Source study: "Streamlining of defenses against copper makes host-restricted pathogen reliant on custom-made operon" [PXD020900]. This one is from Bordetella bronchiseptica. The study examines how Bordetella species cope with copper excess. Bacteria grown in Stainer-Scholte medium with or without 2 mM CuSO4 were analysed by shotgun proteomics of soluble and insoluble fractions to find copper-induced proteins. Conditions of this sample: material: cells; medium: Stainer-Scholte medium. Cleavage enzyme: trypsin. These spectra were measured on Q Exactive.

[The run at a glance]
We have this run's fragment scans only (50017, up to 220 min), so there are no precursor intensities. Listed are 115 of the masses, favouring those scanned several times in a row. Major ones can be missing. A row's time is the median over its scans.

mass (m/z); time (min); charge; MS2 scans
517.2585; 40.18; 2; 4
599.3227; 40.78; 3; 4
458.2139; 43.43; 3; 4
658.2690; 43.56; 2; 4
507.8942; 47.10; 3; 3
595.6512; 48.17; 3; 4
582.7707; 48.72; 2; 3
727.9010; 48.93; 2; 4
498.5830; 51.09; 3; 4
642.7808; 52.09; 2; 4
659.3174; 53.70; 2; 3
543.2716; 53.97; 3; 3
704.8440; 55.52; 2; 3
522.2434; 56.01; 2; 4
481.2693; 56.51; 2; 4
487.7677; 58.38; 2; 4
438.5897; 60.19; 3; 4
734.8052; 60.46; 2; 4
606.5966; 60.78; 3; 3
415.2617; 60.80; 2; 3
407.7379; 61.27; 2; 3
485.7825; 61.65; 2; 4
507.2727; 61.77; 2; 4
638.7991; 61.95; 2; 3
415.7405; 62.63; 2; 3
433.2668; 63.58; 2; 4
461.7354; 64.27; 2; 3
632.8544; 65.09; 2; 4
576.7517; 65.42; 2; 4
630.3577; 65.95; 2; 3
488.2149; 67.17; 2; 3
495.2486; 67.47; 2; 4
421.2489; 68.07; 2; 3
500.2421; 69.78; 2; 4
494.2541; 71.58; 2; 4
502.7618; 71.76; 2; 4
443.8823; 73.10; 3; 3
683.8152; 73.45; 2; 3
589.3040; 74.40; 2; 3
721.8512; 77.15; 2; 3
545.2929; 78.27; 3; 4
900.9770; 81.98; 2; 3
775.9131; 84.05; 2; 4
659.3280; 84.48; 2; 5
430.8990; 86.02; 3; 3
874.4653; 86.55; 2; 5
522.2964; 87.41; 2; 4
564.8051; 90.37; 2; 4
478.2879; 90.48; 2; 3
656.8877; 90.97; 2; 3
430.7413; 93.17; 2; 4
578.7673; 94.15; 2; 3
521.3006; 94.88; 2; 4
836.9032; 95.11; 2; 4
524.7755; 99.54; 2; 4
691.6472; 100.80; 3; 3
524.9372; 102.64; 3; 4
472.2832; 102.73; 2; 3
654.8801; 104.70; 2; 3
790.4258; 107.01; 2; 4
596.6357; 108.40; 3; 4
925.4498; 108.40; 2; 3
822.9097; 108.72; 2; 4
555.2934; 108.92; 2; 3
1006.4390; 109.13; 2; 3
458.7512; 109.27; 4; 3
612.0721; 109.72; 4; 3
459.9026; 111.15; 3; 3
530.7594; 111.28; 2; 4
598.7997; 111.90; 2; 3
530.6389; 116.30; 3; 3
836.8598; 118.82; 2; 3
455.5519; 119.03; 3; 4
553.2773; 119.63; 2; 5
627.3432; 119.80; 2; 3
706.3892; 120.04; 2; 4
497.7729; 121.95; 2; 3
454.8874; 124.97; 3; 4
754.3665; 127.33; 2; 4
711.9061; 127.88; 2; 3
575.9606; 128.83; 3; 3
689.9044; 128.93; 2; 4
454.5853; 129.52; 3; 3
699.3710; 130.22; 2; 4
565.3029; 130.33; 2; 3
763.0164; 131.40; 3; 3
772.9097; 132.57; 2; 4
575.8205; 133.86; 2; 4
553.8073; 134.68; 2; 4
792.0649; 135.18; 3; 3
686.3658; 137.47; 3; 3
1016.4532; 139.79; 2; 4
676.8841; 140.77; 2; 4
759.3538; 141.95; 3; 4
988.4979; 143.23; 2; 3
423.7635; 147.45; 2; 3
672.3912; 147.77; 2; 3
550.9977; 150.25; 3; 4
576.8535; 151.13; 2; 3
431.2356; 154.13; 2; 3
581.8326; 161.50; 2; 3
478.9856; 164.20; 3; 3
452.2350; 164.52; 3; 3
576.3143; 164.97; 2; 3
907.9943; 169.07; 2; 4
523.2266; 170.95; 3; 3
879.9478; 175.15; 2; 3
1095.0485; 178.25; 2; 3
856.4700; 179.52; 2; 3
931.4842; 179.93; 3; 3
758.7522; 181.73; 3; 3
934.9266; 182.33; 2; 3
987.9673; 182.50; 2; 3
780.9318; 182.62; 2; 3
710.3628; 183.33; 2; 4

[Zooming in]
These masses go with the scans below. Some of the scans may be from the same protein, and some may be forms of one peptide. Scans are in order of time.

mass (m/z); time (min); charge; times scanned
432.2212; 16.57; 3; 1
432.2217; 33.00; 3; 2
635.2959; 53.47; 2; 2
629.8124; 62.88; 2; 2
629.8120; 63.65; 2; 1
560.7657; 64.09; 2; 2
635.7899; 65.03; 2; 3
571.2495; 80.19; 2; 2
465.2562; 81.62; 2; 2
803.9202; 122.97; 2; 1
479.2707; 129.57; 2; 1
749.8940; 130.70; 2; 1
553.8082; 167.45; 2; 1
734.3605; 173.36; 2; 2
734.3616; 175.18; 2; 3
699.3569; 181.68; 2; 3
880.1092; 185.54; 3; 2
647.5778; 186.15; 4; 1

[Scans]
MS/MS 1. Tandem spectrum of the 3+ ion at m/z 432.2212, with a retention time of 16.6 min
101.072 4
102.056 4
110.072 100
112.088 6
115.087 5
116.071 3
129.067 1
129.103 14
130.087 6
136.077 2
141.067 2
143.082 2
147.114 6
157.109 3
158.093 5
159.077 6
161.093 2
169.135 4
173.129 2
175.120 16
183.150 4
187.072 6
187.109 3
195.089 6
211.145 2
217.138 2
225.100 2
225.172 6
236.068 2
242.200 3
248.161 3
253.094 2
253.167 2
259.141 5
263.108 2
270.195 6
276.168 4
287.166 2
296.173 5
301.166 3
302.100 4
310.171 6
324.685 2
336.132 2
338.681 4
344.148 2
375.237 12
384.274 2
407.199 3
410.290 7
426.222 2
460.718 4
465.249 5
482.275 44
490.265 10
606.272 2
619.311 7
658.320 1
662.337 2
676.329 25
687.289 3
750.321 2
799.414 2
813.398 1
Best candidate: RLPDHGEDVTR
P(correct): 99%
Ion assignments:
101.072 4 none
102.056 4 Imm-E
110.072 100 Imm-H
112.088 6 Imm-R-NH3
115.087 5 none
116.071 3 none
129.067 1 none
129.103 14 none
130.087 6 none
136.077 2 none
141.067 2 none
143.082 2 none
147.114 6 none
157.109 3 y(1)-H2O
158.093 5 y(1)-NH3
159.077 6 internal GE-CO
161.093 2 none
169.135 4 none
173.129 2 none
175.120 16 y(1)
183.150 4 internal LP-CO
187.072 6 internal GE
187.109 3 none
195.089 6 internal HG
211.145 2 internal LP
217.138 2 none
225.100 2 internal DH-CO
225.172 6 none
236.068 2 none
242.200 3 a(2)
248.161 3 none
253.094 2 internal DH
253.167 2 b(2)-NH3
259.141 5 y(2)-NH3
263.108 2 none
270.195 6 b(2)
276.168 4 y(2)
287.166 2 none
296.173 5 none
301.166 3 b(5)-H2O++
302.100 4 internal GED
310.171 6 b(5)++
324.685 2 none
336.132 2 none
338.681 4 b(6)++
344.148 2 internal EDV
375.237 12 y(3)
384.274 2 none
407.199 3 y(7)++
410.290 7 none
426.222 2 precursor-H2O+++
460.718 4 b(8)++
465.249 5 b(4)-NH3
482.275 44 b(4)
490.265 10 y(4)
606.272 2 none
619.311 7 y(5)
658.320 1 y(6)-H2O
662.337 2 none
676.329 25 y(6)
687.289 3 none
750.321 2 none
799.414 2 none
813.398 1 y(7)

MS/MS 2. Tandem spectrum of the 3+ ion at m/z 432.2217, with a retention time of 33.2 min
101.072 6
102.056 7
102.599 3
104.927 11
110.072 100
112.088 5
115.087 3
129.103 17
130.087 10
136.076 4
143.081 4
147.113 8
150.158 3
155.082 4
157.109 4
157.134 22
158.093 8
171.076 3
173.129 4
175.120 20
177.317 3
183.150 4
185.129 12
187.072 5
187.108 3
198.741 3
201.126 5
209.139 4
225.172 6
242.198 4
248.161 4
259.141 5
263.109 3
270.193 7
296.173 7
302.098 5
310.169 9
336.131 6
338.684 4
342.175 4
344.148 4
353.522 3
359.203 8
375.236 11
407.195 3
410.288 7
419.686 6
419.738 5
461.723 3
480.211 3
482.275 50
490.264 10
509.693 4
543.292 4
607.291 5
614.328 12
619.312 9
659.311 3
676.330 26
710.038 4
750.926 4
Same precursor as scan 1, but 17 min later. Recurring here: that scan's b(5)++, b(6)++, y(1), y(3), y(4), y(5), y(6) and y(7)++.
Best candidate: RLPDHGEDVTR
P(correct): 99%
Ion assignments:
101.072 6 none
102.056 7 Imm-E
102.599 3 none
104.927 11 none
110.072 100 Imm-H
112.088 5 Imm-R-NH3
115.087 3 none
129.103 17 none
130.087 10 none
136.076 4 none
143.081 4 none
147.113 8 none
150.158 3 none
155.082 4 none
157.109 4 y(1)-H2O
157.134 22 none
158.093 8 y(1)-NH3
171.076 3 none
173.129 4 internal VT-CO
175.120 20 y(1)
177.317 3 none
183.150 4 none
185.129 12 none
187.072 5 internal GE
187.108 3 none
198.741 3 none
201.126 5 internal VT
209.139 4 none
225.172 6 none
242.198 4 a(2)
248.161 4 none
259.141 5 y(2)-NH3
263.109 3 none
270.193 7 b(2)
296.173 7 none
302.098 5 internal GED
310.169 9 b(5)++
336.131 6 none
338.684 4 b(6)++
342.175 4 none
344.148 4 internal EDV
353.522 3 none
359.203 8 none
375.236 11 y(3)
407.195 3 y(7)++
410.288 7 none
419.686 6 none
419.738 5 none
461.723 3 none
480.211 3 none
482.275 50 b(4)
490.264 10 y(4)
509.693 4 none
543.292 4 none
607.291 5 none
614.328 12 none
619.312 9 y(5)
659.311 3 y(6)-NH3
676.330 26 y(6)
710.038 4 none
750.926 4 none

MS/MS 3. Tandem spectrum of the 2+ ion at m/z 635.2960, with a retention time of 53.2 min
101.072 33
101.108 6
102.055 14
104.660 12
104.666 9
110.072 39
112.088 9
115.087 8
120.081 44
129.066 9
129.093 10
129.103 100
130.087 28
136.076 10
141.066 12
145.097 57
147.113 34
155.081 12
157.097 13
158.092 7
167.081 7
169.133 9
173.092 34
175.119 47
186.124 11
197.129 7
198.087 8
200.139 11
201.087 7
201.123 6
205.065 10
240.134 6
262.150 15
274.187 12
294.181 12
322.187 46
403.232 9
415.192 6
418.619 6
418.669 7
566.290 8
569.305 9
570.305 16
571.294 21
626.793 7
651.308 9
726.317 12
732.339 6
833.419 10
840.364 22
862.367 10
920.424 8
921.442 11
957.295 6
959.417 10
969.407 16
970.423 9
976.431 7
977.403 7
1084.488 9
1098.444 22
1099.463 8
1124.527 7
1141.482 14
Best candidate: KGNDGFGEGNFK
P(correct): 99%
Ion assignments:
101.072 33 none
101.108 6 a(1)
102.055 14 Imm-E
104.660 12 none
104.666 9 none
110.072 39 none
112.088 9 none
115.087 8 none
120.081 44 Imm-F
129.066 9 none
129.093 10 none
129.103 100 y(1)-H2O
130.087 28 y(1)-NH3
136.076 10 none
141.066 12 none
145.097 57 none
147.113 34 y(1)
155.081 12 none
157.097 13 none
158.092 7 none
167.081 7 none
169.133 9 none
173.092 34 none
175.119 47 none
186.124 11 b(2)
197.129 7 none
198.087 8 none
200.139 11 none
201.087 7 none
201.123 6 none
205.065 10 none
240.134 6 none
262.150 15 none
274.187 12 none
294.181 12 y(2)
322.187 46 none
403.232 9 none
415.192 6 b(4)
418.619 6 none
418.669 7 none
566.290 8 none
569.305 9 none
570.305 16 none
571.294 21 none
626.793 7 precursor-NH3++
651.308 9 y(6)
726.317 12 none
732.339 6 none
833.419 10 none
840.364 22 none
862.367 10 b(9)
920.424 8 none
921.442 11 none
957.295 6 none
959.417 10 none
969.407 16 none
970.423 9 y(9)
976.431 7 none
977.403 7 none
1084.488 9 y(10)
1098.444 22 none
1099.463 8 none
1124.527 7 none
1141.482 14 y(11)
Probably mixed in: TAEENC(+57.02)YEVR (2+, m/z 635.77): 173.092: b(2), 175.119: y(1), 274.187: y(2), 403.232: y(3), 566.290: y(4), 840.364: y(6), 969.407: y(7), 1098.444: y(8)

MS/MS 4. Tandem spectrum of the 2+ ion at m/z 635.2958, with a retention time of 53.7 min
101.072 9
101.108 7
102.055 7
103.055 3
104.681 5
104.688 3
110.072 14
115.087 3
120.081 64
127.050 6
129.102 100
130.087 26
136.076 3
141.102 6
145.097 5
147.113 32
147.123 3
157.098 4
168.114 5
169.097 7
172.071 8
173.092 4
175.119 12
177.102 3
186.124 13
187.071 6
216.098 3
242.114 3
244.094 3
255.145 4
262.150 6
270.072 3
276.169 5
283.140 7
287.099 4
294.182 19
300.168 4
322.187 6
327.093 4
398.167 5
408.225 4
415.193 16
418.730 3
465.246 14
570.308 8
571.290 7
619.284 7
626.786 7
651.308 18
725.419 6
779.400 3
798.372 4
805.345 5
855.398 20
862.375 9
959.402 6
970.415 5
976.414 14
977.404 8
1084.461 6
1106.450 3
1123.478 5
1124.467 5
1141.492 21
Same precursor as scan 3. The peaks in common include that scan's b(2), b(4), b(9), y(1), y(2), y(6) and y(11).
Best candidate: KGNDGFGEGNFK
P(correct): 99%
Ion assignments:
101.072 9 none
101.108 7 a(1)
102.055 7 Imm-E
103.055 3 none
104.681 5 none
104.688 3 none
110.072 14 none
115.087 3 none
120.081 64 Imm-F
127.050 6 none
129.102 100 y(1)-H2O
130.087 26 y(1)-NH3
136.076 3 none
141.102 6 none
145.097 5 none
147.113 32 y(1)
147.123 3 none
157.098 4 none
168.114 5 b(2)-H2O
169.097 7 b(2)-NH3
172.071 8 internal GN
173.092 4 none
175.119 12 none
177.102 3 none
186.124 13 b(2)
187.071 6 internal GE
216.098 3 none
242.114 3 none
244.094 3 internal GEG
255.145 4 none
262.150 6 none
270.072 3 none
276.169 5 y(2)-H2O
283.140 7 b(3)-NH3
287.099 4 internal GND
294.182 19 y(2)
300.168 4 b(3)
322.187 6 none
327.093 4 none
398.167 5 b(4)-NH3
408.225 4 y(3)
415.193 16 b(4)
418.730 3 none
465.246 14 y(4)
570.308 8 none
571.290 7 none
619.284 7 b(6)
626.786 7 precursor-NH3++
651.308 18 y(6)
725.419 6 none
779.400 3 none
798.372 4 y(7)
805.345 5 b(8)
855.398 20 y(8)
862.375 9 b(9)
959.402 6 none
970.415 5 none
976.414 14 b(10)
977.404 8 none
1084.461 6 y(10)
1106.450 3 b(11)-NH3
1123.478 5 b(11)
1124.467 5 y(11)-NH3
1141.492 21 y(11)

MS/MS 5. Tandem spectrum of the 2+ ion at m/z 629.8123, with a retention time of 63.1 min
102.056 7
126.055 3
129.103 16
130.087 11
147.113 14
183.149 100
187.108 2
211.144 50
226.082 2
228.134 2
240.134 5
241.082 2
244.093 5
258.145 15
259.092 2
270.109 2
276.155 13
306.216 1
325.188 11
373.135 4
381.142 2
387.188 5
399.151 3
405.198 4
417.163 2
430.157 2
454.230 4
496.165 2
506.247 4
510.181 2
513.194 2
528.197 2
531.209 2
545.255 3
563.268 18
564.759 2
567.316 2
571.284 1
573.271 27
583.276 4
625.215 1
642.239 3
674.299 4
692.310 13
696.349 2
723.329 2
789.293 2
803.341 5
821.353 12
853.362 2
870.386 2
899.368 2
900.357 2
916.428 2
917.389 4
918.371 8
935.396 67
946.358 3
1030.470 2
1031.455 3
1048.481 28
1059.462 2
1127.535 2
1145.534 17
Best candidate: IPINEEGTEEK
P(correct): 99%
Ion assignments:
102.056 7 Imm-E
126.055 3 none
129.103 16 y(1)-H2O
130.087 11 y(1)-NH3
147.113 14 y(1)
183.149 100 a(2)
187.108 2 none
211.144 50 b(2)
226.082 2 internal NE-H2O
228.134 2 internal IN
240.134 5 none
241.082 2 internal EE-H2O
244.093 5 internal NE
258.145 15 y(2)-H2O
259.092 2 internal EE
270.109 2 none
276.155 13 y(2)
306.216 1 b(3)-H2O
325.188 11 internal PIN
373.135 4 internal NEE
381.142 2 none
387.188 5 y(3)-H2O
399.151 3 none
405.198 4 y(3)
417.163 2 internal EEGT
430.157 2 internal NEEG
454.230 4 internal PINE
496.165 2 none
506.247 4 y(4)
510.181 2 none
513.194 2 none
528.197 2 none
531.209 2 none
545.255 3 y(5)-H2O
563.268 18 y(5)
564.759 2 y(10)-NH3++
567.316 2 b(5)
571.284 1 none
573.271 27 y(10)++
583.276 4 internal PINEE
625.215 1 none
642.239 3 none
674.299 4 y(6)-H2O
692.310 13 y(6)
696.349 2 none
723.329 2 none
789.293 2 none
803.341 5 y(7)-H2O
821.353 12 y(7)
853.362 2 none
870.386 2 none
899.368 2 none
900.357 2 none
916.428 2 none
917.389 4 y(8)-H2O
918.371 8 y(8)-NH3
935.396 67 y(8)
946.358 3 none
1030.470 2 y(9)-H2O
1031.455 3 y(9)-NH3
1048.481 28 y(9)
1059.462 2 none
1127.535 2 none
1145.534 17 y(10)

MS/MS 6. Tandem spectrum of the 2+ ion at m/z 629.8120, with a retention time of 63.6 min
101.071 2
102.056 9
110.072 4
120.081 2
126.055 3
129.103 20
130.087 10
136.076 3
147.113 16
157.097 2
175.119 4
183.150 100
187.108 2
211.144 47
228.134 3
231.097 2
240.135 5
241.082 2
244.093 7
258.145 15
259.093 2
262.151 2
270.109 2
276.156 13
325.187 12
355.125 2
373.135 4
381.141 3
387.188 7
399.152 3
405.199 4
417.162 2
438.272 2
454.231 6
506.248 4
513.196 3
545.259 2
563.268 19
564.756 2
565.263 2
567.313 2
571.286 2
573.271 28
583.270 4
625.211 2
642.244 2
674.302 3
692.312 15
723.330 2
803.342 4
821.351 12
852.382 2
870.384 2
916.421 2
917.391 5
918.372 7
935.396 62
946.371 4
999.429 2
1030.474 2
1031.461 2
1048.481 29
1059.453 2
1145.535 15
Same precursor as scan 5. Shared peaks include scan 5's y(4), y(5), y(6), y(7), y(8), y(9), y(10) and y(10)++.
Best candidate: IPINEEGTEEK
P(correct): 99%
Ion assignments:
101.071 2 none
102.056 9 Imm-E
110.072 4 none
120.081 2 none
126.055 3 none
129.103 20 y(1)-H2O
130.087 10 y(1)-NH3
136.076 3 none
147.113 16 y(1)
157.097 2 none
175.119 4 none
183.150 100 a(2)
187.108 2 none
211.144 47 b(2)
228.134 3 internal IN
231.097 2 internal TE
240.135 5 none
241.082 2 internal EE-H2O
244.093 7 internal NE
258.145 15 y(2)-H2O
259.093 2 internal EE
262.151 2 none
270.109 2 none
276.156 13 y(2)
325.187 12 internal PIN
355.125 2 internal NEE-H2O
373.135 4 internal NEE
381.141 3 none
387.188 7 y(3)-H2O
399.152 3 none
405.199 4 y(3)
417.162 2 internal EEGT
438.272 2 b(4)
454.231 6 internal PINE
506.248 4 y(4)
513.196 3 none
545.259 2 y(5)-H2O
563.268 19 y(5)
564.756 2 y(10)-NH3++
565.263 2 y(10)-NH3++ M+1
567.313 2 b(5)
571.286 2 none
573.271 28 y(10)++
583.270 4 internal PINEE
625.211 2 none
642.244 2 none
674.302 3 y(6)-H2O
692.312 15 y(6)
723.330 2 none
803.342 4 y(7)-H2O
821.351 12 y(7)
852.382 2 none
870.384 2 none
916.421 2 none
917.391 5 y(8)-H2O
918.372 7 y(8)-NH3
935.396 62 y(8)
946.371 4 none
999.429 2 none
1030.474 2 y(9)-H2O
1031.461 2 y(9)-NH3
1048.481 29 y(9)
1059.453 2 none
1145.535 15 y(10)

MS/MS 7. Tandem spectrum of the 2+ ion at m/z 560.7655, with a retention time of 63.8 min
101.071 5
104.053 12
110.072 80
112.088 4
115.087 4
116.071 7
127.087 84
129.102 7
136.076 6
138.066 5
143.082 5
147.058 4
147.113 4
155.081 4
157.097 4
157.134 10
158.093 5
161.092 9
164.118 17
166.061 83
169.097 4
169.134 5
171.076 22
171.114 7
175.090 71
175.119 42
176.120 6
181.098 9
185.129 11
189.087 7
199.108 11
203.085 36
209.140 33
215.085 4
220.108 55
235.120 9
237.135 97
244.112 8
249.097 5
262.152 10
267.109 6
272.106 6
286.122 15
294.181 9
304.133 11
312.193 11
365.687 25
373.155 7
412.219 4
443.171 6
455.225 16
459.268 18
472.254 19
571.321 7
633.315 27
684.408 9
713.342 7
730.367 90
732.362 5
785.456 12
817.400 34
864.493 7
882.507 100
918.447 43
Best candidate: AMTSPC(+71.04)GNIR
P(correct): 90%
Ion assignments:
101.071 5 none
104.053 12 Imm-M
110.072 80 none
112.088 4 Imm-R-NH3
115.087 4 none
116.071 7 none
127.087 84 none
129.102 7 none
136.076 6 none
138.066 5 none
143.082 5 none
147.058 4 none
147.113 4 none
155.081 4 none
157.097 4 none
157.134 10 none
158.093 5 y(1)-NH3
161.092 9 none
164.118 17 none
166.061 83 none
169.097 4 none
169.134 5 none
171.076 22 none
171.114 7 none
175.090 71 a(2)
175.119 42 y(1)
176.120 6 none
181.098 9 none
185.129 11 none
189.087 7 none
199.108 11 none
203.085 36 b(2)
209.140 33 none
215.085 4 none
220.108 55 none
235.120 9 none
237.135 97 none
244.112 8 none
249.097 5 none
262.152 10 none
267.109 6 none
272.106 6 none
286.122 15 b(3)-H2O
294.181 9 none
304.133 11 b(3)
312.193 11 none
365.687 25 y(6)++
373.155 7 b(4)-H2O
412.219 4 none
443.171 6 internal PC(+71.04)GN
455.225 16 none
459.268 18 y(4)
472.254 19 none
571.321 7 none
633.315 27 y(5)
684.408 9 none
713.342 7 y(6)-NH3
730.367 90 y(6)
732.362 5 none
785.456 12 none
817.400 34 y(7)
864.493 7 none
882.507 100 none
918.447 43 y(8)

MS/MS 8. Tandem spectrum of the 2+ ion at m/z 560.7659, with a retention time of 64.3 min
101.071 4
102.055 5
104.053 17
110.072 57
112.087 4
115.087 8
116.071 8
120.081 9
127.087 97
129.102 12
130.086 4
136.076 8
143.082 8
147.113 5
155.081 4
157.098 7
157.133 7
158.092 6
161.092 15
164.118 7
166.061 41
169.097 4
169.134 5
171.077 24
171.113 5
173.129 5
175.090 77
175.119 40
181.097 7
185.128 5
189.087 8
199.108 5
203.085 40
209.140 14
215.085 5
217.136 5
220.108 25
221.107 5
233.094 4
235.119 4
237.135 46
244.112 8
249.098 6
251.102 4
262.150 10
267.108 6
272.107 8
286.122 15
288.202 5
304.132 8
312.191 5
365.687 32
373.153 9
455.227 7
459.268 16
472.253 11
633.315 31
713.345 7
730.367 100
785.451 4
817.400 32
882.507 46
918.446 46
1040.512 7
Same precursor as scan 7. The peaks in common include scan 7's b(3), y(1), y(4), y(5), y(6), y(6)++, y(7) and y(8).
Best candidate: AMTSPC(+71.04)GNIR
P(correct): 90%
Ion assignments:
101.071 4 none
102.055 5 none
104.053 17 Imm-M
110.072 57 none
112.087 4 Imm-R-NH3
115.087 8 none
116.071 8 none
120.081 9 none
127.087 97 none
129.102 12 none
130.086 4 none
136.076 8 none
143.082 8 none
147.113 5 none
155.081 4 none
157.098 7 none
157.133 7 none
158.092 6 y(1)-NH3
161.092 15 internal TS-CO
164.118 7 none
166.061 41 none
169.097 4 none
169.134 5 none
171.077 24 internal TS-H2O
171.113 5 none
173.129 5 none
175.090 77 a(2)
175.119 40 y(1)
181.097 7 none
185.128 5 none
189.087 8 internal TS
199.108 5 none
203.085 40 b(2)
209.140 14 none
215.085 5 internal MT-H2O
217.136 5 none
220.108 25 none
221.107 5 none
233.094 4 internal MT
235.119 4 none
237.135 46 none
244.112 8 internal PC(+71.04)-CO
249.098 6 none
251.102 4 none
262.150 10 none
267.108 6 none
272.107 8 internal PC(+71.04)
286.122 15 b(3)-H2O
288.202 5 y(2)
304.132 8 b(3)
312.191 5 none
365.687 32 y(6)++
373.153 9 b(4)-H2O
455.227 7 none
459.268 16 y(4)
472.253 11 none
633.315 31 y(5)
713.345 7 y(6)-NH3
730.367 100 y(6)
785.451 4 none
817.400 32 y(7)
882.507 46 none
918.446 46 y(8)
1040.512 7 none

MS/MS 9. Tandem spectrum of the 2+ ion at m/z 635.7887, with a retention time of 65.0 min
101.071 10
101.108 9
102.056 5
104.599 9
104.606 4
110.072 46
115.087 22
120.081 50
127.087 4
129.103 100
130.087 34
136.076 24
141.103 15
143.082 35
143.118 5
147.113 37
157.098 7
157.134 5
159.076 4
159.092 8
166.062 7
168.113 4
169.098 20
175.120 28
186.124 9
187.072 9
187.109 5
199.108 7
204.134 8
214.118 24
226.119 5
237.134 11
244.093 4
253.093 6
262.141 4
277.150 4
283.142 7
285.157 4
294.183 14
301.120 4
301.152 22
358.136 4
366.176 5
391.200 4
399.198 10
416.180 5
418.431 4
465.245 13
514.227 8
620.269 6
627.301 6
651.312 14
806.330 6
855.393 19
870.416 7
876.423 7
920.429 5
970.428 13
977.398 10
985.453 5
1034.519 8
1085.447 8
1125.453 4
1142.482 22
Against scan 3, the neutral mass is about 0.99 Da heavier. Recurring here: scan 3's b(2), y(1), y(2), y(6) and y(9). Moved by the same mass: that scan's b(4) to 416.180, y(11) to 1142.482.
Best candidate: KGN(+0.98)DGFGEGNFK
P(correct): 99%
Ion assignments:
101.071 10 none
101.108 9 a(1)
102.056 5 Imm-E
104.599 9 none
104.606 4 none
110.072 46 none
115.087 22 none
120.081 50 Imm-F
127.087 4 none
129.103 100 y(1)-H2O
130.087 34 y(1)-NH3
136.076 24 none
141.103 15 none
143.082 35 none
143.118 5 none
147.113 37 y(1)
157.098 7 none
157.134 5 none
159.076 4 none
159.092 8 none
166.062 7 none
168.113 4 b(2)-H2O
169.098 20 b(2)-NH3
175.120 28 none
186.124 9 b(2)
187.072 9 none
187.109 5 none
199.108 7 none
204.134 8 none
214.118 24 none
226.119 5 none
237.134 11 none
244.093 4 internal GEG
253.093 6 none
262.141 4 none
277.150 4 y(2)-NH3
283.142 7 b(3)-H2O
285.157 4 none
294.183 14 y(2)
301.120 4 none
301.152 22 b(3)
358.136 4 internal GEGN
366.176 5 none
391.200 4 y(3)-NH3
399.198 10 none
416.180 5 b(4)
418.431 4 none
465.245 13 y(4)
514.227 8 none
620.269 6 b(6)
627.301 6 none
651.312 14 y(6)
806.330 6 b(8)
855.393 19 y(8)
870.416 7 none
876.423 7 none
920.429 5 none
970.428 13 y(9)
977.398 10 b(10)
985.453 5 none
1034.519 8 none
1085.447 8 y(10)
1125.453 4 y(11)-NH3
1142.482 22 y(11)

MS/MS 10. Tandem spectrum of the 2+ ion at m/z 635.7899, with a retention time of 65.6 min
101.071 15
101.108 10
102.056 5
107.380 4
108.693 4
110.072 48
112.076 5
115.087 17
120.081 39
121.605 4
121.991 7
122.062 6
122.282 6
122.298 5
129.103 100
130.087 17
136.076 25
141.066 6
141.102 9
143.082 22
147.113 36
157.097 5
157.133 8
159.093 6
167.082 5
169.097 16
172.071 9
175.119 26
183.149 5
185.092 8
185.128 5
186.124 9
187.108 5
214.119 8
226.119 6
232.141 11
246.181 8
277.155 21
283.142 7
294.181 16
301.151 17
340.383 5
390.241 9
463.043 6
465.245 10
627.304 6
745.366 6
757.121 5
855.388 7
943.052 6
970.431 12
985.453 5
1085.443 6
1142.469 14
The same precursor as scan 9. Recurring here: that scan's b(3), y(1), y(2), y(4), y(8), y(9), y(10) and y(11).
Best candidate: KGN(+0.98)DGFGEGNFK
P(correct): 99%
Ion assignments:
101.071 15 none
101.108 10 a(1)
102.056 5 Imm-E
107.380 4 none
108.693 4 none
110.072 48 none
112.076 5 none
115.087 17 none
120.081 39 Imm-F
121.605 4 none
121.991 7 none
122.062 6 none
122.282 6 none
122.298 5 none
129.103 100 y(1)-H2O
130.087 17 y(1)-NH3
136.076 25 none
141.066 6 none
141.102 9 none
143.082 22 none
147.113 36 y(1)
157.097 5 none
157.133 8 none
159.093 6 none
167.082 5 none
169.097 16 b(2)-NH3
172.071 9 none
175.119 26 none
183.149 5 none
185.092 8 none
185.128 5 none
186.124 9 b(2)
187.108 5 none
214.119 8 none
226.119 6 none
232.141 11 none
246.181 8 none
277.155 21 y(2)-NH3
283.142 7 b(3)-H2O
294.181 16 y(2)
301.151 17 b(3)
340.383 5 none
390.241 9 none
463.043 6 none
465.245 10 y(4)
627.304 6 none
745.366 6 none
757.121 5 none
855.388 7 y(8)
943.052 6 none
970.431 12 y(9)
985.453 5 none
1085.443 6 y(10)
1142.469 14 y(11)

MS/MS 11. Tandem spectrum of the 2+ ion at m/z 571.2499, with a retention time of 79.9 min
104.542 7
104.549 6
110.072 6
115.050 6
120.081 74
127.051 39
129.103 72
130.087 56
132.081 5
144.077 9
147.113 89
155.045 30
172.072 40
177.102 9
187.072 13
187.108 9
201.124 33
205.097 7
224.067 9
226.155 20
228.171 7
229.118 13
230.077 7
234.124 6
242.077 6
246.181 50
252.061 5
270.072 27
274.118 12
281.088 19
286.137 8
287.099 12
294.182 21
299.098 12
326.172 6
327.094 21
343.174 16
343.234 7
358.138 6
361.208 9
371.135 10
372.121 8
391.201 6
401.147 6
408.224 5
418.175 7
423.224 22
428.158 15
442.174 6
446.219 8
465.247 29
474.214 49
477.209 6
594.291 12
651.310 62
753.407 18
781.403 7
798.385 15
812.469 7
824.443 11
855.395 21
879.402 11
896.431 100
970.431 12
Relative to scan 4, this peptide measures about 128.09 Da lighter. Shared peaks include scan 4's y(1), y(2), y(3), y(4), y(6), y(7) and y(8). Moved by the same mass: that scan's b(3) to 172.072 (b(2) here), b(4) to 287.099 (b(3) here).
Best candidate: GNDGFGEGNFK
P(correct): 99%
Ion assignments:
104.542 7 none
104.549 6 none
110.072 6 none
115.050 6 none
120.081 74 Imm-F
127.051 39 none
129.103 72 y(1)-H2O
130.087 56 y(1)-NH3
132.081 5 none
144.077 9 a(2)
147.113 89 y(1)
155.045 30 b(2)-NH3
172.072 40 b(2)
177.102 9 internal GF-CO
187.072 13 internal GE
187.108 9 none
201.124 33 none
205.097 7 internal GF
224.067 9 none
226.155 20 none
228.171 7 none
229.118 13 none
230.077 7 internal ND
234.124 6 none
242.077 6 none
246.181 50 none
252.061 5 none
270.072 27 b(3)-NH3
274.118 12 none
281.088 19 none
286.137 8 none
287.099 12 b(3)
294.182 21 y(2)
299.098 12 none
326.172 6 none
327.094 21 b(4)-NH3
343.174 16 none
343.234 7 none
358.138 6 internal GEGN
361.208 9 none
371.135 10 none
372.121 8 none
391.201 6 y(3)-NH3
401.147 6 none
408.224 5 y(3)
418.175 7 none
423.224 22 none
428.158 15 none
442.174 6 none
446.219 8 none
465.247 29 y(4)
474.214 49 none
477.209 6 y(9)-NH3++
594.291 12 y(5)
651.310 62 y(6)
753.407 18 none
781.403 7 none
798.385 15 y(7)
812.469 7 none
824.443 11 none
855.395 21 y(8)
879.402 11 none
896.431 100 none
970.431 12 y(9)
Probably mixed in: RGEMPPIDVK (2+, m/z 571.31): 246.181: y(2), 343.174: b(3), 361.208: y(3), 474.214: b(4), 781.403: b(7), 896.431: b(8)

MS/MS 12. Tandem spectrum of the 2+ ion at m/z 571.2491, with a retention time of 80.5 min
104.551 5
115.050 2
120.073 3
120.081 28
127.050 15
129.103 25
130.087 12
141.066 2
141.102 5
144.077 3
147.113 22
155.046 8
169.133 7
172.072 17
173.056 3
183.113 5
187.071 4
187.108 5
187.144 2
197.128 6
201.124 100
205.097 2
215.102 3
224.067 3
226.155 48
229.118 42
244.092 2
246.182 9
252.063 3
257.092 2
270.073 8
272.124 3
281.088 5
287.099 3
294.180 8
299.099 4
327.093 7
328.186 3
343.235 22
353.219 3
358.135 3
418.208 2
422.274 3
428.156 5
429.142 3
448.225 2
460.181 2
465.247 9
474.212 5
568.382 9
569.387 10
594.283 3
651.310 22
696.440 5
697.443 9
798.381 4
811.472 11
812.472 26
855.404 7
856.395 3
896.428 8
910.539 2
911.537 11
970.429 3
Same precursor as scan 11. Recurring here: scan 11's y(1), y(2), y(4), y(5), y(6), y(7), y(8) and y(9).
Best candidate: GNDGFGEGNFK
P(correct): 99%
Ion assignments:
104.551 5 none
115.050 2 none
120.073 3 none
120.081 28 Imm-F
127.050 15 none
129.103 25 y(1)-H2O
130.087 12 y(1)-NH3
141.066 2 none
141.102 5 none
144.077 3 a(2)
147.113 22 y(1)
155.046 8 b(2)-NH3
169.133 7 none
172.072 17 b(2)
173.056 3 none
183.113 5 none
187.071 4 none
187.108 5 none
187.144 2 none
197.128 6 none
201.124 100 none
205.097 2 none
215.102 3 none
224.067 3 none
226.155 48 none
229.118 42 none
244.092 2 internal GEG
246.182 9 none
252.063 3 none
257.092 2 none
270.073 8 b(3)-NH3
272.124 3 none
281.088 5 none
287.099 3 b(3)
294.180 8 y(2)
299.099 4 none
327.093 7 b(4)-NH3
328.186 3 none
343.235 22 none
353.219 3 none
358.135 3 internal GEGN
418.208 2 none
422.274 3 none
428.156 5 none
429.142 3 none
448.225 2 y(4)-NH3
460.181 2 none
465.247 9 y(4)
474.212 5 none
568.382 9 none
569.387 10 none
594.283 3 y(5)
651.310 22 y(6)
696.440 5 none
697.443 9 none
798.381 4 y(7)
811.472 11 none
812.472 26 none
855.404 7 y(8)
856.395 3 none
896.428 8 none
910.539 2 none
911.537 11 none
970.429 3 y(9)
Probably mixed in: DLVDGAPKPVK (2+, m/z 569.83): 229.118: b(2), 246.182: y(2), 328.186: b(3), 343.235: y(3), 568.382: y(5), 696.440: y(7), 811.472: y(8), 910.539: y(9)

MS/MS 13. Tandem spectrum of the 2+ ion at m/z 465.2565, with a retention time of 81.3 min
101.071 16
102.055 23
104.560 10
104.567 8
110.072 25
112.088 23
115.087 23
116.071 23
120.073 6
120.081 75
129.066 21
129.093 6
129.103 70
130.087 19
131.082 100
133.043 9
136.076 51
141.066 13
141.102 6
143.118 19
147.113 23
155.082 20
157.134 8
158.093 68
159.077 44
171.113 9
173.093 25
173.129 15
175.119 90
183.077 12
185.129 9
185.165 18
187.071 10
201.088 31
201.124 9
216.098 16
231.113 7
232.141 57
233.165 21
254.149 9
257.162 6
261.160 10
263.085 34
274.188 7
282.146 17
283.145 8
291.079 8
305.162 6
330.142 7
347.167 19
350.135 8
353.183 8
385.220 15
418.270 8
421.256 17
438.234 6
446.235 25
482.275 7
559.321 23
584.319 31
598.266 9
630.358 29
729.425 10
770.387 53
Best candidate: EAVALVDGR
P(correct): 99%
Ion assignments:
101.071 16 none
102.055 23 a(1)
104.560 10 none
104.567 8 none
110.072 25 none
112.088 23 Imm-R-NH3
115.087 23 none
116.071 23 none
120.073 6 none
120.081 75 none
129.066 21 none
129.093 6 none
129.103 70 none
130.087 19 none
131.082 100 none
133.043 9 none
136.076 51 none
141.066 13 none
141.102 6 none
143.118 19 none
147.113 23 none
155.082 20 none
157.134 8 none
158.093 68 y(1)-NH3
159.077 44 none
171.113 9 none
173.093 25 a(2)
173.129 15 none
175.119 90 y(1)
183.077 12 b(2)-H2O
185.129 9 none
185.165 18 none
187.071 10 none
201.088 31 b(2)
201.124 9 none
216.098 16 none
231.113 7 none
232.141 57 y(2)
233.165 21 none
254.149 9 none
257.162 6 none
261.160 10 none
263.085 34 none
274.188 7 none
282.146 17 b(3)-H2O
283.145 8 none
291.079 8 none
305.162 6 none
330.142 7 y(3)-NH3
347.167 19 y(3)
350.135 8 none
353.183 8 b(4)-H2O
385.220 15 none
418.270 8 none
421.256 17 none
438.234 6 none
446.235 25 y(4)
482.275 7 none
559.321 23 y(5)
584.319 31 none
598.266 9 none
630.358 29 y(6)
729.425 10 y(7)
770.387 53 none
Probably mixed in: SAGEYFVR (2+, m/z 464.73): 159.077: b(2), 216.098: b(3), 274.188: y(2), 421.256: y(3), 584.319: y(4), 770.387: y(6)

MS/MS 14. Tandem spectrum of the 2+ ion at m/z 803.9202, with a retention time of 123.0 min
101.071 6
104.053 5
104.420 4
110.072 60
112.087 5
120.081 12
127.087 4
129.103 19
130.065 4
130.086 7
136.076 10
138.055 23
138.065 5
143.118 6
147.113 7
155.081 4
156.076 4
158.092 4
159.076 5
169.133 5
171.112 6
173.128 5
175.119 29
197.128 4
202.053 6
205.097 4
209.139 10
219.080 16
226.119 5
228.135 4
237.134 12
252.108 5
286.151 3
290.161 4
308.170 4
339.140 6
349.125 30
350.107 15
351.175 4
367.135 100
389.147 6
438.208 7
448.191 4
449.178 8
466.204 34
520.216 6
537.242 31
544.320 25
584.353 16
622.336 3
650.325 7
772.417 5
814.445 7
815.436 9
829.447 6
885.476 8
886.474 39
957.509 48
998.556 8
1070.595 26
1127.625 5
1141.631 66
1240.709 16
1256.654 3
Best candidate: DNHVAIAGGIDAAVQR
P(correct): 99%
Ion assignments:
101.071 6 Imm-Q
104.053 5 none
104.420 4 none
110.072 60 Imm-H
112.087 5 Imm-R-NH3
120.081 12 none
127.087 4 none
129.103 19 none
130.065 4 none
130.086 7 none
136.076 10 none
138.055 23 none
138.065 5 none
143.118 6 internal VA-CO
147.113 7 none
155.081 4 none
156.076 4 none
158.092 4 y(1)-NH3
159.076 5 none
169.133 5 none
171.112 6 internal VA
173.128 5 none
175.119 29 y(1)
197.128 4 none
202.053 6 none
205.097 4 none
209.139 10 internal HV-CO
219.080 16 none
226.119 5 none
228.135 4 internal VQ
237.134 12 internal HV
252.108 5 internal NH
286.151 3 y(2)-NH3
290.161 4 none
308.170 4 internal HVA
339.140 6 a(3)
349.125 30 b(3)-H2O
350.107 15 b(3)-NH3
351.175 4 internal NHV
367.135 100 b(3)
389.147 6 none
438.208 7 a(4)
448.191 4 b(4)-H2O
449.178 8 b(4)-NH3
466.204 34 b(4)
520.216 6 b(5)-NH3
537.242 31 b(5)
544.320 25 y(5)
584.353 16 none
622.336 3 none
650.325 7 b(6)
772.417 5 none
814.445 7 none
815.436 9 none
829.447 6 y(8)
885.476 8 none
886.474 39 y(9)
957.509 48 y(10)
998.556 8 none
1070.595 26 y(11)
1127.625 5 none
1141.631 66 y(12)
1240.709 16 y(13)
1256.654 3 none
Probably mixed in: AM(+15.99)MEQLATEPVVNR (2+, m/z 802.89): 219.080: b(2), 584.353: y(5), 814.445: y(7), 885.476: y(8), 998.556: y(9)

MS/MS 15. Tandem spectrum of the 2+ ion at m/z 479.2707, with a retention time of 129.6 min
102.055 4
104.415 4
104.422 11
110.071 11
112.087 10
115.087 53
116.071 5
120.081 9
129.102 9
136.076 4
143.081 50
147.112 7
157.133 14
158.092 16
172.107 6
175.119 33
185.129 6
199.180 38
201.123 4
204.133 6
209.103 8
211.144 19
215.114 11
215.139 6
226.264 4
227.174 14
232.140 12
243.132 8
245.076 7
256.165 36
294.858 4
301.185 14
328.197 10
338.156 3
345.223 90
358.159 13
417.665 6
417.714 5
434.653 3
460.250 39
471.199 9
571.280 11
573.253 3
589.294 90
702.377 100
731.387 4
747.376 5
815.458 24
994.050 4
Best candidate: AALLEDLGR
P(correct): 99%
Ion assignments:
102.055 4 Imm-E
104.415 4 none
104.422 11 none
110.071 11 none
112.087 10 Imm-R-NH3
115.087 53 a(2)
116.071 5 none
120.081 9 none
129.102 9 none
136.076 4 none
143.081 50 b(2)
147.112 7 none
157.133 14 internal AL-CO
158.092 16 y(1)-NH3
172.107 6 none
175.119 33 y(1)
185.129 6 internal AL
199.180 38 internal LL-CO
201.123 4 none
204.133 6 none
209.103 8 none
211.144 19 none
215.114 11 y(2)-NH3
215.139 6 internal LE-CO
226.264 4 none
227.174 14 internal LL
232.140 12 y(2)
243.132 8 internal LE
245.076 7 internal ED
256.165 36 b(3)
294.858 4 none
301.185 14 none
328.197 10 y(3)-NH3
338.156 3 none
345.223 90 y(3)
358.159 13 internal LED
417.665 6 none
417.714 5 none
434.653 3 none
460.250 39 y(4)
471.199 9 none
571.280 11 y(5)-H2O
573.253 3 none
589.294 90 y(5)
702.377 100 y(6)
731.387 4 none
747.376 5 none
815.458 24 y(7)
994.050 4 none

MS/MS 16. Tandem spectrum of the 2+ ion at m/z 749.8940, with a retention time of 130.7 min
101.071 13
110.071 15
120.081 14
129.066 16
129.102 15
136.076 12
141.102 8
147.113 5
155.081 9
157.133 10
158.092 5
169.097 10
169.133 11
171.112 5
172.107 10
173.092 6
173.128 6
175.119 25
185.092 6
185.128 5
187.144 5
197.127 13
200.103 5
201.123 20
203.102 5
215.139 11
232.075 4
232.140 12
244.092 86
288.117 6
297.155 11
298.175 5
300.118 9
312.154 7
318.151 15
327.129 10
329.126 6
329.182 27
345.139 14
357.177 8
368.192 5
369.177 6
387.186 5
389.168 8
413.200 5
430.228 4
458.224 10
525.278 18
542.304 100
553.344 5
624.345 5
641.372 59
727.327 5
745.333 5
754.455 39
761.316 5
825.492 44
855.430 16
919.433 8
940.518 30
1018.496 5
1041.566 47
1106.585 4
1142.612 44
Best candidate: AGDITTDAIVPAQAR
P(correct): 99%
Ion assignments:
101.071 13 a(2)
110.071 15 none
120.081 14 none
129.066 16 b(2)
129.102 15 none
136.076 12 none
141.102 8 internal PA-CO
147.113 5 none
155.081 9 none
157.133 10 internal AI-CO
158.092 5 y(1)-NH3
169.097 10 internal PA
169.133 11 internal VP-CO
171.112 5 none
172.107 10 internal AQ-CO
173.092 6 none
173.128 6 none
175.119 25 y(1)
185.092 6 internal TT-H2O
185.128 5 internal AI
187.144 5 internal IT-CO
197.127 13 internal VP
200.103 5 internal AQ
201.123 20 none
203.102 5 internal TT
215.139 11 internal IT
232.075 4 none
232.140 12 none
244.092 86 b(3)
288.117 6 internal TDA
297.155 11 internal PAQ
298.175 5 none
300.118 9 none
312.154 7 none
318.151 15 none
327.129 10 none
329.126 6 none
329.182 27 a(4)
345.139 14 none
357.177 8 b(4)
368.192 5 internal PAQA
369.177 6 none
387.186 5 internal GDIT
389.168 8 internal TTDA
413.200 5 none
430.228 4 a(5)
458.224 10 b(5)
525.278 18 y(5)-NH3
542.304 100 y(5)
553.344 5 none
624.345 5 y(6)-NH3
641.372 59 y(6)
727.327 5 b(8)-H2O
745.333 5 b(8)
754.455 39 y(7)
761.316 5 none
825.492 44 y(8)
855.430 16 none
919.433 8 none
940.518 30 y(9)
1018.496 5 none
1041.566 47 y(10)
1106.585 4 none
1142.612 44 y(11)

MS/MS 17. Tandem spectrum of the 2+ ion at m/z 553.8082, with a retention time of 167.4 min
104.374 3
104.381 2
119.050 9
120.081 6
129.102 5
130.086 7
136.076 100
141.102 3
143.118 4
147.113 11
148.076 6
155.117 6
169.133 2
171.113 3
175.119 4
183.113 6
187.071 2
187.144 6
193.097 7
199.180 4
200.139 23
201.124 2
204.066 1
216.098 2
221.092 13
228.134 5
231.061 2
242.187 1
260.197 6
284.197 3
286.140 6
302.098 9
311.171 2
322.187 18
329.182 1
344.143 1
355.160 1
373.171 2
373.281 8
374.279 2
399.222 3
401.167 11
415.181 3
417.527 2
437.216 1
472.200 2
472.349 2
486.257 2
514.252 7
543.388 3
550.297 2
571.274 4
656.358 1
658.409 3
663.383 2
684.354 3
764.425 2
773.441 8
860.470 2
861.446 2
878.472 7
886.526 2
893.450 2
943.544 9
Best candidate: YGLDDAVLIK
P(correct): 99%
Ion assignments:
104.374 3 none
104.381 2 none
119.050 9 none
120.081 6 none
129.102 5 y(1)-H2O
130.086 7 y(1)-NH3
136.076 100 Imm-Y
141.102 3 none
143.118 4 internal GL-CO
147.113 11 y(1)
148.076 6 none
155.117 6 none
169.133 2 none
171.113 3 internal GL
175.119 4 none
183.113 6 none
187.071 2 internal DA
187.144 6 none
193.097 7 a(2)
199.180 4 none
200.139 23 none
201.124 2 none
204.066 1 none
216.098 2 none
221.092 13 b(2)
228.134 5 none
231.061 2 internal DD
242.187 1 y(2)-H2O
260.197 6 y(2)
284.197 3 internal AVL
286.140 6 internal GLD
302.098 9 internal DDA
311.171 2 none
322.187 18 none
329.182 1 none
344.143 1 internal LDD
355.160 1 none
373.171 2 none
373.281 8 y(3)
374.279 2 none
399.222 3 internal DAVL
401.167 11 internal GLDD
415.181 3 internal LDDA
417.527 2 none
437.216 1 none
472.200 2 none
472.349 2 y(4)
486.257 2 none
514.252 7 none
543.388 3 y(5)
550.297 2 none
571.274 4 none
656.358 1 none
658.409 3 y(6)
663.383 2 none
684.354 3 none
764.425 2 none
773.441 8 y(7)
860.470 2 none
861.446 2 none
878.472 7 none
886.526 2 y(8)
893.450 2 none
943.544 9 y(9)
Probably mixed in: NINTLIDFR (2+, m/z 553.30): 175.119: y(1), 228.134: b(2), 322.187: y(2), 437.216: y(3), 550.297: y(4), 663.383: y(5), 764.425: y(6), 878.472: y(7)

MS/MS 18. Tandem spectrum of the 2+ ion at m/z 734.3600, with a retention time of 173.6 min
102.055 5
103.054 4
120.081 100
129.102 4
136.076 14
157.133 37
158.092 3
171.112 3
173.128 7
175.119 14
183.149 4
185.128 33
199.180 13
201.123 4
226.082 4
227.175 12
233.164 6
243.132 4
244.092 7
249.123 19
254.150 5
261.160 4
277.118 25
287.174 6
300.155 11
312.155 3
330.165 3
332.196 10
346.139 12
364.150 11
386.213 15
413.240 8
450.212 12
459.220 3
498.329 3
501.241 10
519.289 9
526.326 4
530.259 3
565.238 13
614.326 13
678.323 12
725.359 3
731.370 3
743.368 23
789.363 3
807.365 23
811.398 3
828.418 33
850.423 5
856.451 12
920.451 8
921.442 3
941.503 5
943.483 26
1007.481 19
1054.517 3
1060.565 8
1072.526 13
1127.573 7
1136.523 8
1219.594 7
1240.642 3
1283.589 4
Best candidate: ALFESIELDQM(+15.99)R
P(correct): 99%
Ion assignments:
102.055 5 Imm-E
103.054 4 none
120.081 100 Imm-F
129.102 4 none
136.076 14 none
157.133 37 a(2)
158.092 3 y(1)-NH3
171.112 3 none
173.128 7 internal SI-CO
175.119 14 y(1)
183.149 4 none
185.128 33 b(2)
199.180 13 none
201.123 4 internal SI
226.082 4 none
227.175 12 none
233.164 6 internal LF-CO
243.132 4 internal IE
244.092 7 internal DQ
249.123 19 internal FE-CO
254.150 5 none
261.160 4 internal LF
277.118 25 internal FE
287.174 6 none
300.155 11 none
312.155 3 internal ESI-H2O
330.165 3 internal ESI
332.196 10 b(3)
346.139 12 internal FES-H2O
364.150 11 internal FES
386.213 15 y(3)-CH4SO
413.240 8 none
450.212 12 y(3)
459.220 3 none
498.329 3 none
501.241 10 y(4)-CH4SO
519.289 9 none
526.326 4 none
530.259 3 b(5)-H2O
565.238 13 y(4)
614.326 13 y(5)-CH4SO
678.323 12 y(5)
725.359 3 precursor-H2O++
731.370 3 none
743.368 23 y(6)-CH4SO
789.363 3 none
807.365 23 y(6)
811.398 3 none
828.418 33 none
850.423 5 none
856.451 12 y(7)-CH4SO
920.451 8 y(7)
921.442 3 none
941.503 5 none
943.483 26 y(8)-CH4SO
1007.481 19 y(8)
1054.517 3 none
1060.565 8 none
1072.526 13 y(9)-CH4SO
1127.573 7 none
1136.523 8 y(9)
1219.594 7 y(10)-CH4SO
1240.642 3 none
1283.589 4 y(10)
Probably mixed in: LLLGELPPDSGTVR (2+, m/z 733.91): 227.175: b(2), 519.289: y(5), 526.326: b(5), 731.370: y(7), 828.418: y(8), 941.503: y(9), 1127.573: y(11), 1240.642: y(12)

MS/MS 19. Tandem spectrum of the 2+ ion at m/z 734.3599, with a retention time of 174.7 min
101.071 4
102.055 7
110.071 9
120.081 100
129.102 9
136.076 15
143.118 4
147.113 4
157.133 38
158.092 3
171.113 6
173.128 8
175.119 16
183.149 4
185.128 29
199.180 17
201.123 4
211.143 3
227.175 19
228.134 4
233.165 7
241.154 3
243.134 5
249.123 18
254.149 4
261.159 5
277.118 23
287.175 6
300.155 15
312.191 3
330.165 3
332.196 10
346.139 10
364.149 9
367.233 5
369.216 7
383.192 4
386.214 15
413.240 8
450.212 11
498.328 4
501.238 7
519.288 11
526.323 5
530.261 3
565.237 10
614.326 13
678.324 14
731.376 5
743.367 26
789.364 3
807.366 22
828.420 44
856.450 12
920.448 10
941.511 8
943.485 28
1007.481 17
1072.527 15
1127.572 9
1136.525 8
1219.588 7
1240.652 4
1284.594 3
The same precursor as scan 18. The peaks in common include scan 18's y(1), y(3), y(4), y(5), y(6), y(7), y(8) and y(9).
Best candidate: ALFESIELDQM(+15.99)R
P(correct): 99%
Ion assignments:
101.071 4 Imm-Q
102.055 7 Imm-E
110.071 9 none
120.081 100 Imm-F
129.102 9 none
136.076 15 none
143.118 4 none
147.113 4 none
157.133 38 a(2)
158.092 3 y(1)-NH3
171.113 6 none
173.128 8 none
175.119 16 y(1)
183.149 4 none
185.128 29 b(2)
199.180 17 none
201.123 4 none
211.143 3 none
227.175 19 none
228.134 4 none
233.165 7 none
241.154 3 none
243.134 5 none
249.123 18 none
254.149 4 none
261.159 5 none
277.118 23 none
287.175 6 none
300.155 15 none
312.191 3 none
330.165 3 internal ESI
332.196 10 b(3)
346.139 10 internal FES-H2O
364.149 9 internal FES
367.233 5 none
369.216 7 none
383.192 4 none
386.214 15 y(3)-CH4SO
413.240 8 none
450.212 11 y(3)
498.328 4 none
501.238 7 y(4)-CH4SO
519.288 11 none
526.323 5 none
530.261 3 b(5)-H2O
565.237 10 y(4)
614.326 13 y(5)-CH4SO
678.324 14 y(5)
731.376 5 none
743.367 26 y(6)-CH4SO
789.364 3 none
807.366 22 y(6)
828.420 44 none
856.450 12 y(7)-CH4SO
920.448 10 y(7)
941.511 8 none
943.485 28 y(8)-CH4SO
1007.481 17 y(8)
1072.527 15 y(9)-CH4SO
1127.572 9 none
1136.525 8 y(9)
1219.588 7 y(10)-CH4SO
1240.652 4 none
1284.594 3 none

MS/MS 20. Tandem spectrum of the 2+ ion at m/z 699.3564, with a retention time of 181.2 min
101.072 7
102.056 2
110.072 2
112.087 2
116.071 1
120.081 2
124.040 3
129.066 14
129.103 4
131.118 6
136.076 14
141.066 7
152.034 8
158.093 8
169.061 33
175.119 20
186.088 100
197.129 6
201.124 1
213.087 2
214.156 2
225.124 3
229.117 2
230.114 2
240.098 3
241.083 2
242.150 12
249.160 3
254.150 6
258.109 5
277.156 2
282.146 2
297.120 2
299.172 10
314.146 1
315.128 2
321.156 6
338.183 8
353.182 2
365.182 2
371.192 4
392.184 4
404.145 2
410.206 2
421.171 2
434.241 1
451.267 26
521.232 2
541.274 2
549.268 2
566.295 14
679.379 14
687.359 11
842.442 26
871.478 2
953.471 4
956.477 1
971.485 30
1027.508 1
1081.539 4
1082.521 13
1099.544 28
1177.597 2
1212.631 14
Best candidate: GQIQEYLDLYR
P(correct): 99%
Ion assignments:
101.072 7 Imm-Q
102.056 2 Imm-E
110.072 2 none
112.087 2 Imm-R-NH3
116.071 1 none
120.081 2 none
124.040 3 none
129.066 14 none
129.103 4 none
131.118 6 none
136.076 14 Imm-Y
141.066 7 none
152.034 8 none
158.093 8 a(2)
169.061 33 b(2)-NH3
175.119 20 y(1)
186.088 100 b(2)
197.129 6 none
201.124 1 internal LD-CO
213.087 2 none
214.156 2 internal QI-CO
225.124 3 none
229.117 2 internal LD
230.114 2 internal QE-CO
240.098 3 internal QE-H2O
241.083 2 none
242.150 12 internal QI
249.160 3 internal YL-CO
254.150 6 none
258.109 5 internal QE
277.156 2 internal YL
282.146 2 b(3)-NH3
297.120 2 none
299.172 10 b(3)
314.146 1 none
315.128 2 none
321.156 6 y(2)-NH3
338.183 8 y(2)
353.182 2 internal IQE-H2O
365.182 2 none
371.192 4 internal IQE
392.184 4 internal YLD
404.145 2 none
410.206 2 b(4)-NH3
421.171 2 internal QEY
434.241 1 y(3)-NH3
451.267 26 y(3)
521.232 2 none
541.274 2 y(8)-H2O++
549.268 2 y(4)-NH3
566.295 14 y(4)
679.379 14 y(5)
687.359 11 none
842.442 26 y(6)
871.478 2 none
953.471 4 y(7)-H2O
956.477 1 none
971.485 30 y(7)
1027.508 1 none
1081.539 4 y(8)-H2O
1082.521 13 y(8)-NH3
1099.544 28 y(8)
1177.597 2 none
1212.631 14 y(9)

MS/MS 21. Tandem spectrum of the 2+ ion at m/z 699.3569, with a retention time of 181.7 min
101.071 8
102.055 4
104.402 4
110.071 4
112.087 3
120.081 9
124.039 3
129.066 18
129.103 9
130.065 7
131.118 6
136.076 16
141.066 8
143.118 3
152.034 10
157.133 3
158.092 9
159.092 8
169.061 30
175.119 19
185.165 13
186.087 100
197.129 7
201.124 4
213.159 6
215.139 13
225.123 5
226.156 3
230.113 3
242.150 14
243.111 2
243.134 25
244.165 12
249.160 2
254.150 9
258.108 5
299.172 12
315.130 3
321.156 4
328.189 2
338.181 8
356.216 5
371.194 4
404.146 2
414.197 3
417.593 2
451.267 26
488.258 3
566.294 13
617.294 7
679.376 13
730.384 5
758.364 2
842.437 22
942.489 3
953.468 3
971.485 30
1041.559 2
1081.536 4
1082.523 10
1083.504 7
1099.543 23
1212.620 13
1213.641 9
The same precursor as scan 20. Recurring here: that scan's y(2), y(3), y(4), y(5), y(6), y(7), y(8) and y(9).
Best candidate: GQIQEYLDLYR
P(correct): 99%
Ion assignments:
101.071 8 Imm-Q
102.055 4 Imm-E
104.402 4 none
110.071 4 none
112.087 3 Imm-R-NH3
120.081 9 none
124.039 3 none
129.066 18 none
129.103 9 none
130.065 7 none
131.118 6 none
136.076 16 Imm-Y
141.066 8 none
143.118 3 none
152.034 10 none
157.133 3 none
158.092 9 a(2)
159.092 8 none
169.061 30 b(2)-NH3
175.119 19 y(1)
185.165 13 none
186.087 100 b(2)
197.129 7 none
201.124 4 none
213.159 6 none
215.139 13 none
225.123 5 none
226.156 3 none
230.113 3 internal QE-CO
242.150 14 internal QI
243.111 2 none
243.134 25 none
244.165 12 none
249.160 2 none
254.150 9 none
258.108 5 internal QE
299.172 12 b(3)
315.130 3 none
321.156 4 y(2)-NH3
328.189 2 none
338.181 8 y(2)
356.216 5 none
371.194 4 internal IQE
404.146 2 none
414.197 3 none
417.593 2 none
451.267 26 y(3)
488.258 3 none
566.294 13 y(4)
617.294 7 none
679.376 13 y(5)
730.384 5 none
758.364 2 none
842.437 22 y(6)
942.489 3 none
953.468 3 y(7)-H2O
971.485 30 y(7)
1041.559 2 none
1081.536 4 y(8)-H2O
1082.523 10 y(8)-NH3
1083.504 7 none
1099.543 23 y(8)
1212.620 13 y(9)
1213.641 9 none

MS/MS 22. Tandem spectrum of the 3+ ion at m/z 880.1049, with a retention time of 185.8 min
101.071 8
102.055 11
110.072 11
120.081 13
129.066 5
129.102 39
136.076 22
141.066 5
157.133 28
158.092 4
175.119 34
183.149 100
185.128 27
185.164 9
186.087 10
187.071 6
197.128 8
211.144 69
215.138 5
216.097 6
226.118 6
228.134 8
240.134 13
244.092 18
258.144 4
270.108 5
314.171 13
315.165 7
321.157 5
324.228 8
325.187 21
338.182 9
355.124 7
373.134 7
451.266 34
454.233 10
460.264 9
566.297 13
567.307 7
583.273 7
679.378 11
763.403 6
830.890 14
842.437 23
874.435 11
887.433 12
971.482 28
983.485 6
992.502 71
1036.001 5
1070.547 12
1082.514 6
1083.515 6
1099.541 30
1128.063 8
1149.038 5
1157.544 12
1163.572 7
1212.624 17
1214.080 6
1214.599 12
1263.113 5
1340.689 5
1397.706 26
Best candidate: IPINEEGTEEKGQIQEYLDLYR isolated at M+1
P(correct): 99%
Ion assignments:
101.071 8 Imm-Q
102.055 11 Imm-E
110.072 11 none
120.081 13 none
129.066 5 none
129.102 39 none
136.076 22 Imm-Y
141.066 5 none
157.133 28 none
158.092 4 y(1)-NH3
175.119 34 y(1)
183.149 100 a(2)
185.128 27 none
185.164 9 none
186.087 10 internal GQ
187.071 6 internal EG
197.128 8 none
211.144 69 b(2)
215.138 5 none
216.097 6 internal NE-CO
226.118 6 none
228.134 8 internal IN
240.134 13 internal EK-H2O
244.092 18 internal NE
258.144 4 internal EK
270.108 5 none
314.171 13 none
315.165 7 internal EKG
321.157 5 y(2)-NH3
324.228 8 b(3)
325.187 21 internal PIN
338.182 9 y(2)
355.124 7 internal NEE-H2O
373.134 7 internal NEE
451.266 34 y(3)
454.233 10 none
460.264 9 none
566.297 13 y(4)
567.307 7 b(5)
583.273 7 internal PINEE
679.378 11 y(5)
763.403 6 y(12)++
830.890 14 none
842.437 23 y(6)
874.435 11 none
887.433 12 none
971.482 28 y(7)
983.485 6 none
992.502 71 none
1036.001 5 y(17)++
1070.547 12 none
1082.514 6 y(8)-NH3
1083.515 6 y(8)-NH3 M+1
1099.541 30 y(8)
1128.063 8 none
1149.038 5 y(19)-NH3++
1157.544 12 y(19)++
1163.572 7 none
1212.624 17 y(9)
1214.080 6 y(20)++
1214.599 12 none
1263.113 5 none
1340.689 5 y(10)
1397.706 26 y(11)

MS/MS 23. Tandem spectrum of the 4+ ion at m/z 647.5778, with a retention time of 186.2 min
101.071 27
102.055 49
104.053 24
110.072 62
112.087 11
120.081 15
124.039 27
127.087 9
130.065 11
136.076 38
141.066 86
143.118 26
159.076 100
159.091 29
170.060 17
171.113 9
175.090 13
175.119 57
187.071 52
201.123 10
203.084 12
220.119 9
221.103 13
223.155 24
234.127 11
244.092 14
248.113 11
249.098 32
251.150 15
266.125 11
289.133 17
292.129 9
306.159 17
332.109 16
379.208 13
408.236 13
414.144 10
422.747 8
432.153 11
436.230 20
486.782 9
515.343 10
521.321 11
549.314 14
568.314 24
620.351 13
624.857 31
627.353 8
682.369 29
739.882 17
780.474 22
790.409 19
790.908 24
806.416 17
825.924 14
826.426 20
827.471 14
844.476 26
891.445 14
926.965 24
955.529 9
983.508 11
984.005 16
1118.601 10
Best candidate: GEGIQHIAMATDDIYQTVEALRR
P(correct): 99%
Ion assignments:
101.071 27 Imm-Q
102.055 49 Imm-E
104.053 24 Imm-M
110.072 62 Imm-H
112.087 11 Imm-R-NH3
120.081 15 none
124.039 27 none
127.087 9 none
130.065 11 none
136.076 38 Imm-Y
141.066 86 none
143.118 26 internal GI-CO
159.076 100 a(2)
159.091 29 none
170.060 17 none
171.113 9 internal GI
175.090 13 internal AM-CO
175.119 57 y(1)
187.071 52 b(2)
201.123 10 internal TV
203.084 12 internal AM
220.119 9 none
221.103 13 none
223.155 24 internal HI-CO
234.127 11 none
244.092 14 b(3)
248.113 11 none
249.098 32 none
251.150 15 internal HI
266.125 11 internal QH
289.133 17 none
292.129 9 internal YQ
306.159 17 none
332.109 16 internal TDD
379.208 13 y(9)+++
408.236 13 none
414.144 10 none
422.747 8 none
432.153 11 none
436.230 20 internal GIQH
486.782 9 y(8)++
515.343 10 y(4)
521.321 11 none
549.314 14 none
568.314 24 y(9)++
620.351 13 none
624.857 31 y(10)++
627.353 8 y(5)-NH3
682.369 29 y(11)++
739.882 17 y(12)++
780.474 22 none
790.409 19 y(13)++
790.908 24 y(13)++ M+1
806.416 17 b(8)
825.924 14 y(14)++
826.426 20 y(14)++ M+1
827.471 14 y(7)-NH3
844.476 26 none
891.445 14 y(15)++
926.965 24 y(16)++
955.529 9 y(8)-NH3
983.508 11 y(17)++
984.005 16 y(17)++ M+1
1118.601 10 y(9)-NH3

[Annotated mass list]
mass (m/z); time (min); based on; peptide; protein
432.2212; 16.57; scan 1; RLPDHGEDVTR; hppD
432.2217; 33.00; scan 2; RLPDHGEDVTR; hppD
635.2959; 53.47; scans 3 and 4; KGNDGFGEGNFK; hppD
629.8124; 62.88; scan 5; IPINEEGTEEK; hppD
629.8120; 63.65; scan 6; IPINEEGTEEK; hppD
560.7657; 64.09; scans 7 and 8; AMTSPC(+71.04)GNIR; hppD
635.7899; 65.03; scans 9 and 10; KGN(+0.98)DGFGEGNFK; hppD
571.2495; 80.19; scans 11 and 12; GNDGFGEGNFK; hppD
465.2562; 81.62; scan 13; EAVALVDGR; nadC
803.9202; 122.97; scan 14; DNHVAIAGGIDAAVQR; nadC
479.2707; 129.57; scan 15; AALLEDLGR; nadC
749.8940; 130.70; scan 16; AGDITTDAIVPAQAR; nadC
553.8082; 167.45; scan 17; YGLDDAVLIK; nadC
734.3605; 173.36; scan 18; ALFESIELDQM(+15.99)R; hppD
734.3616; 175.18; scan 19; ALFESIELDQM(+15.99)R; hppD
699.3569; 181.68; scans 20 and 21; GQIQEYLDLYR; hppD
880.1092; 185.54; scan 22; IPINEEGTEEKGQIQEYLDLYR isolated at M+1; hppD
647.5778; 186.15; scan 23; GEGIQHIAMATDDIYQTVEALRR; hppD

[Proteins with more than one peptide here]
- Scans 1, 2, 3, 4, 5, 6, 7, 8, 9, 10, 11, 12, 18, 19, 20, 21, 22 and 23: 9 peptides of 4-hydroxyphenylpyruvate dioxygenase (hppD, A0ABR4RI68). These scans cover residues 219-273, 292-302 and 339-362 of its 370 residues.
- Scans 13, 14, 15, 16 and 17: 5 peptides of nicotinate-nucleotide diphosphorylase (carboxylating) (nadC, A0ABR4RHP8). These scans cover residues 37-60, 181-206 and 250-258 of its 301 residues.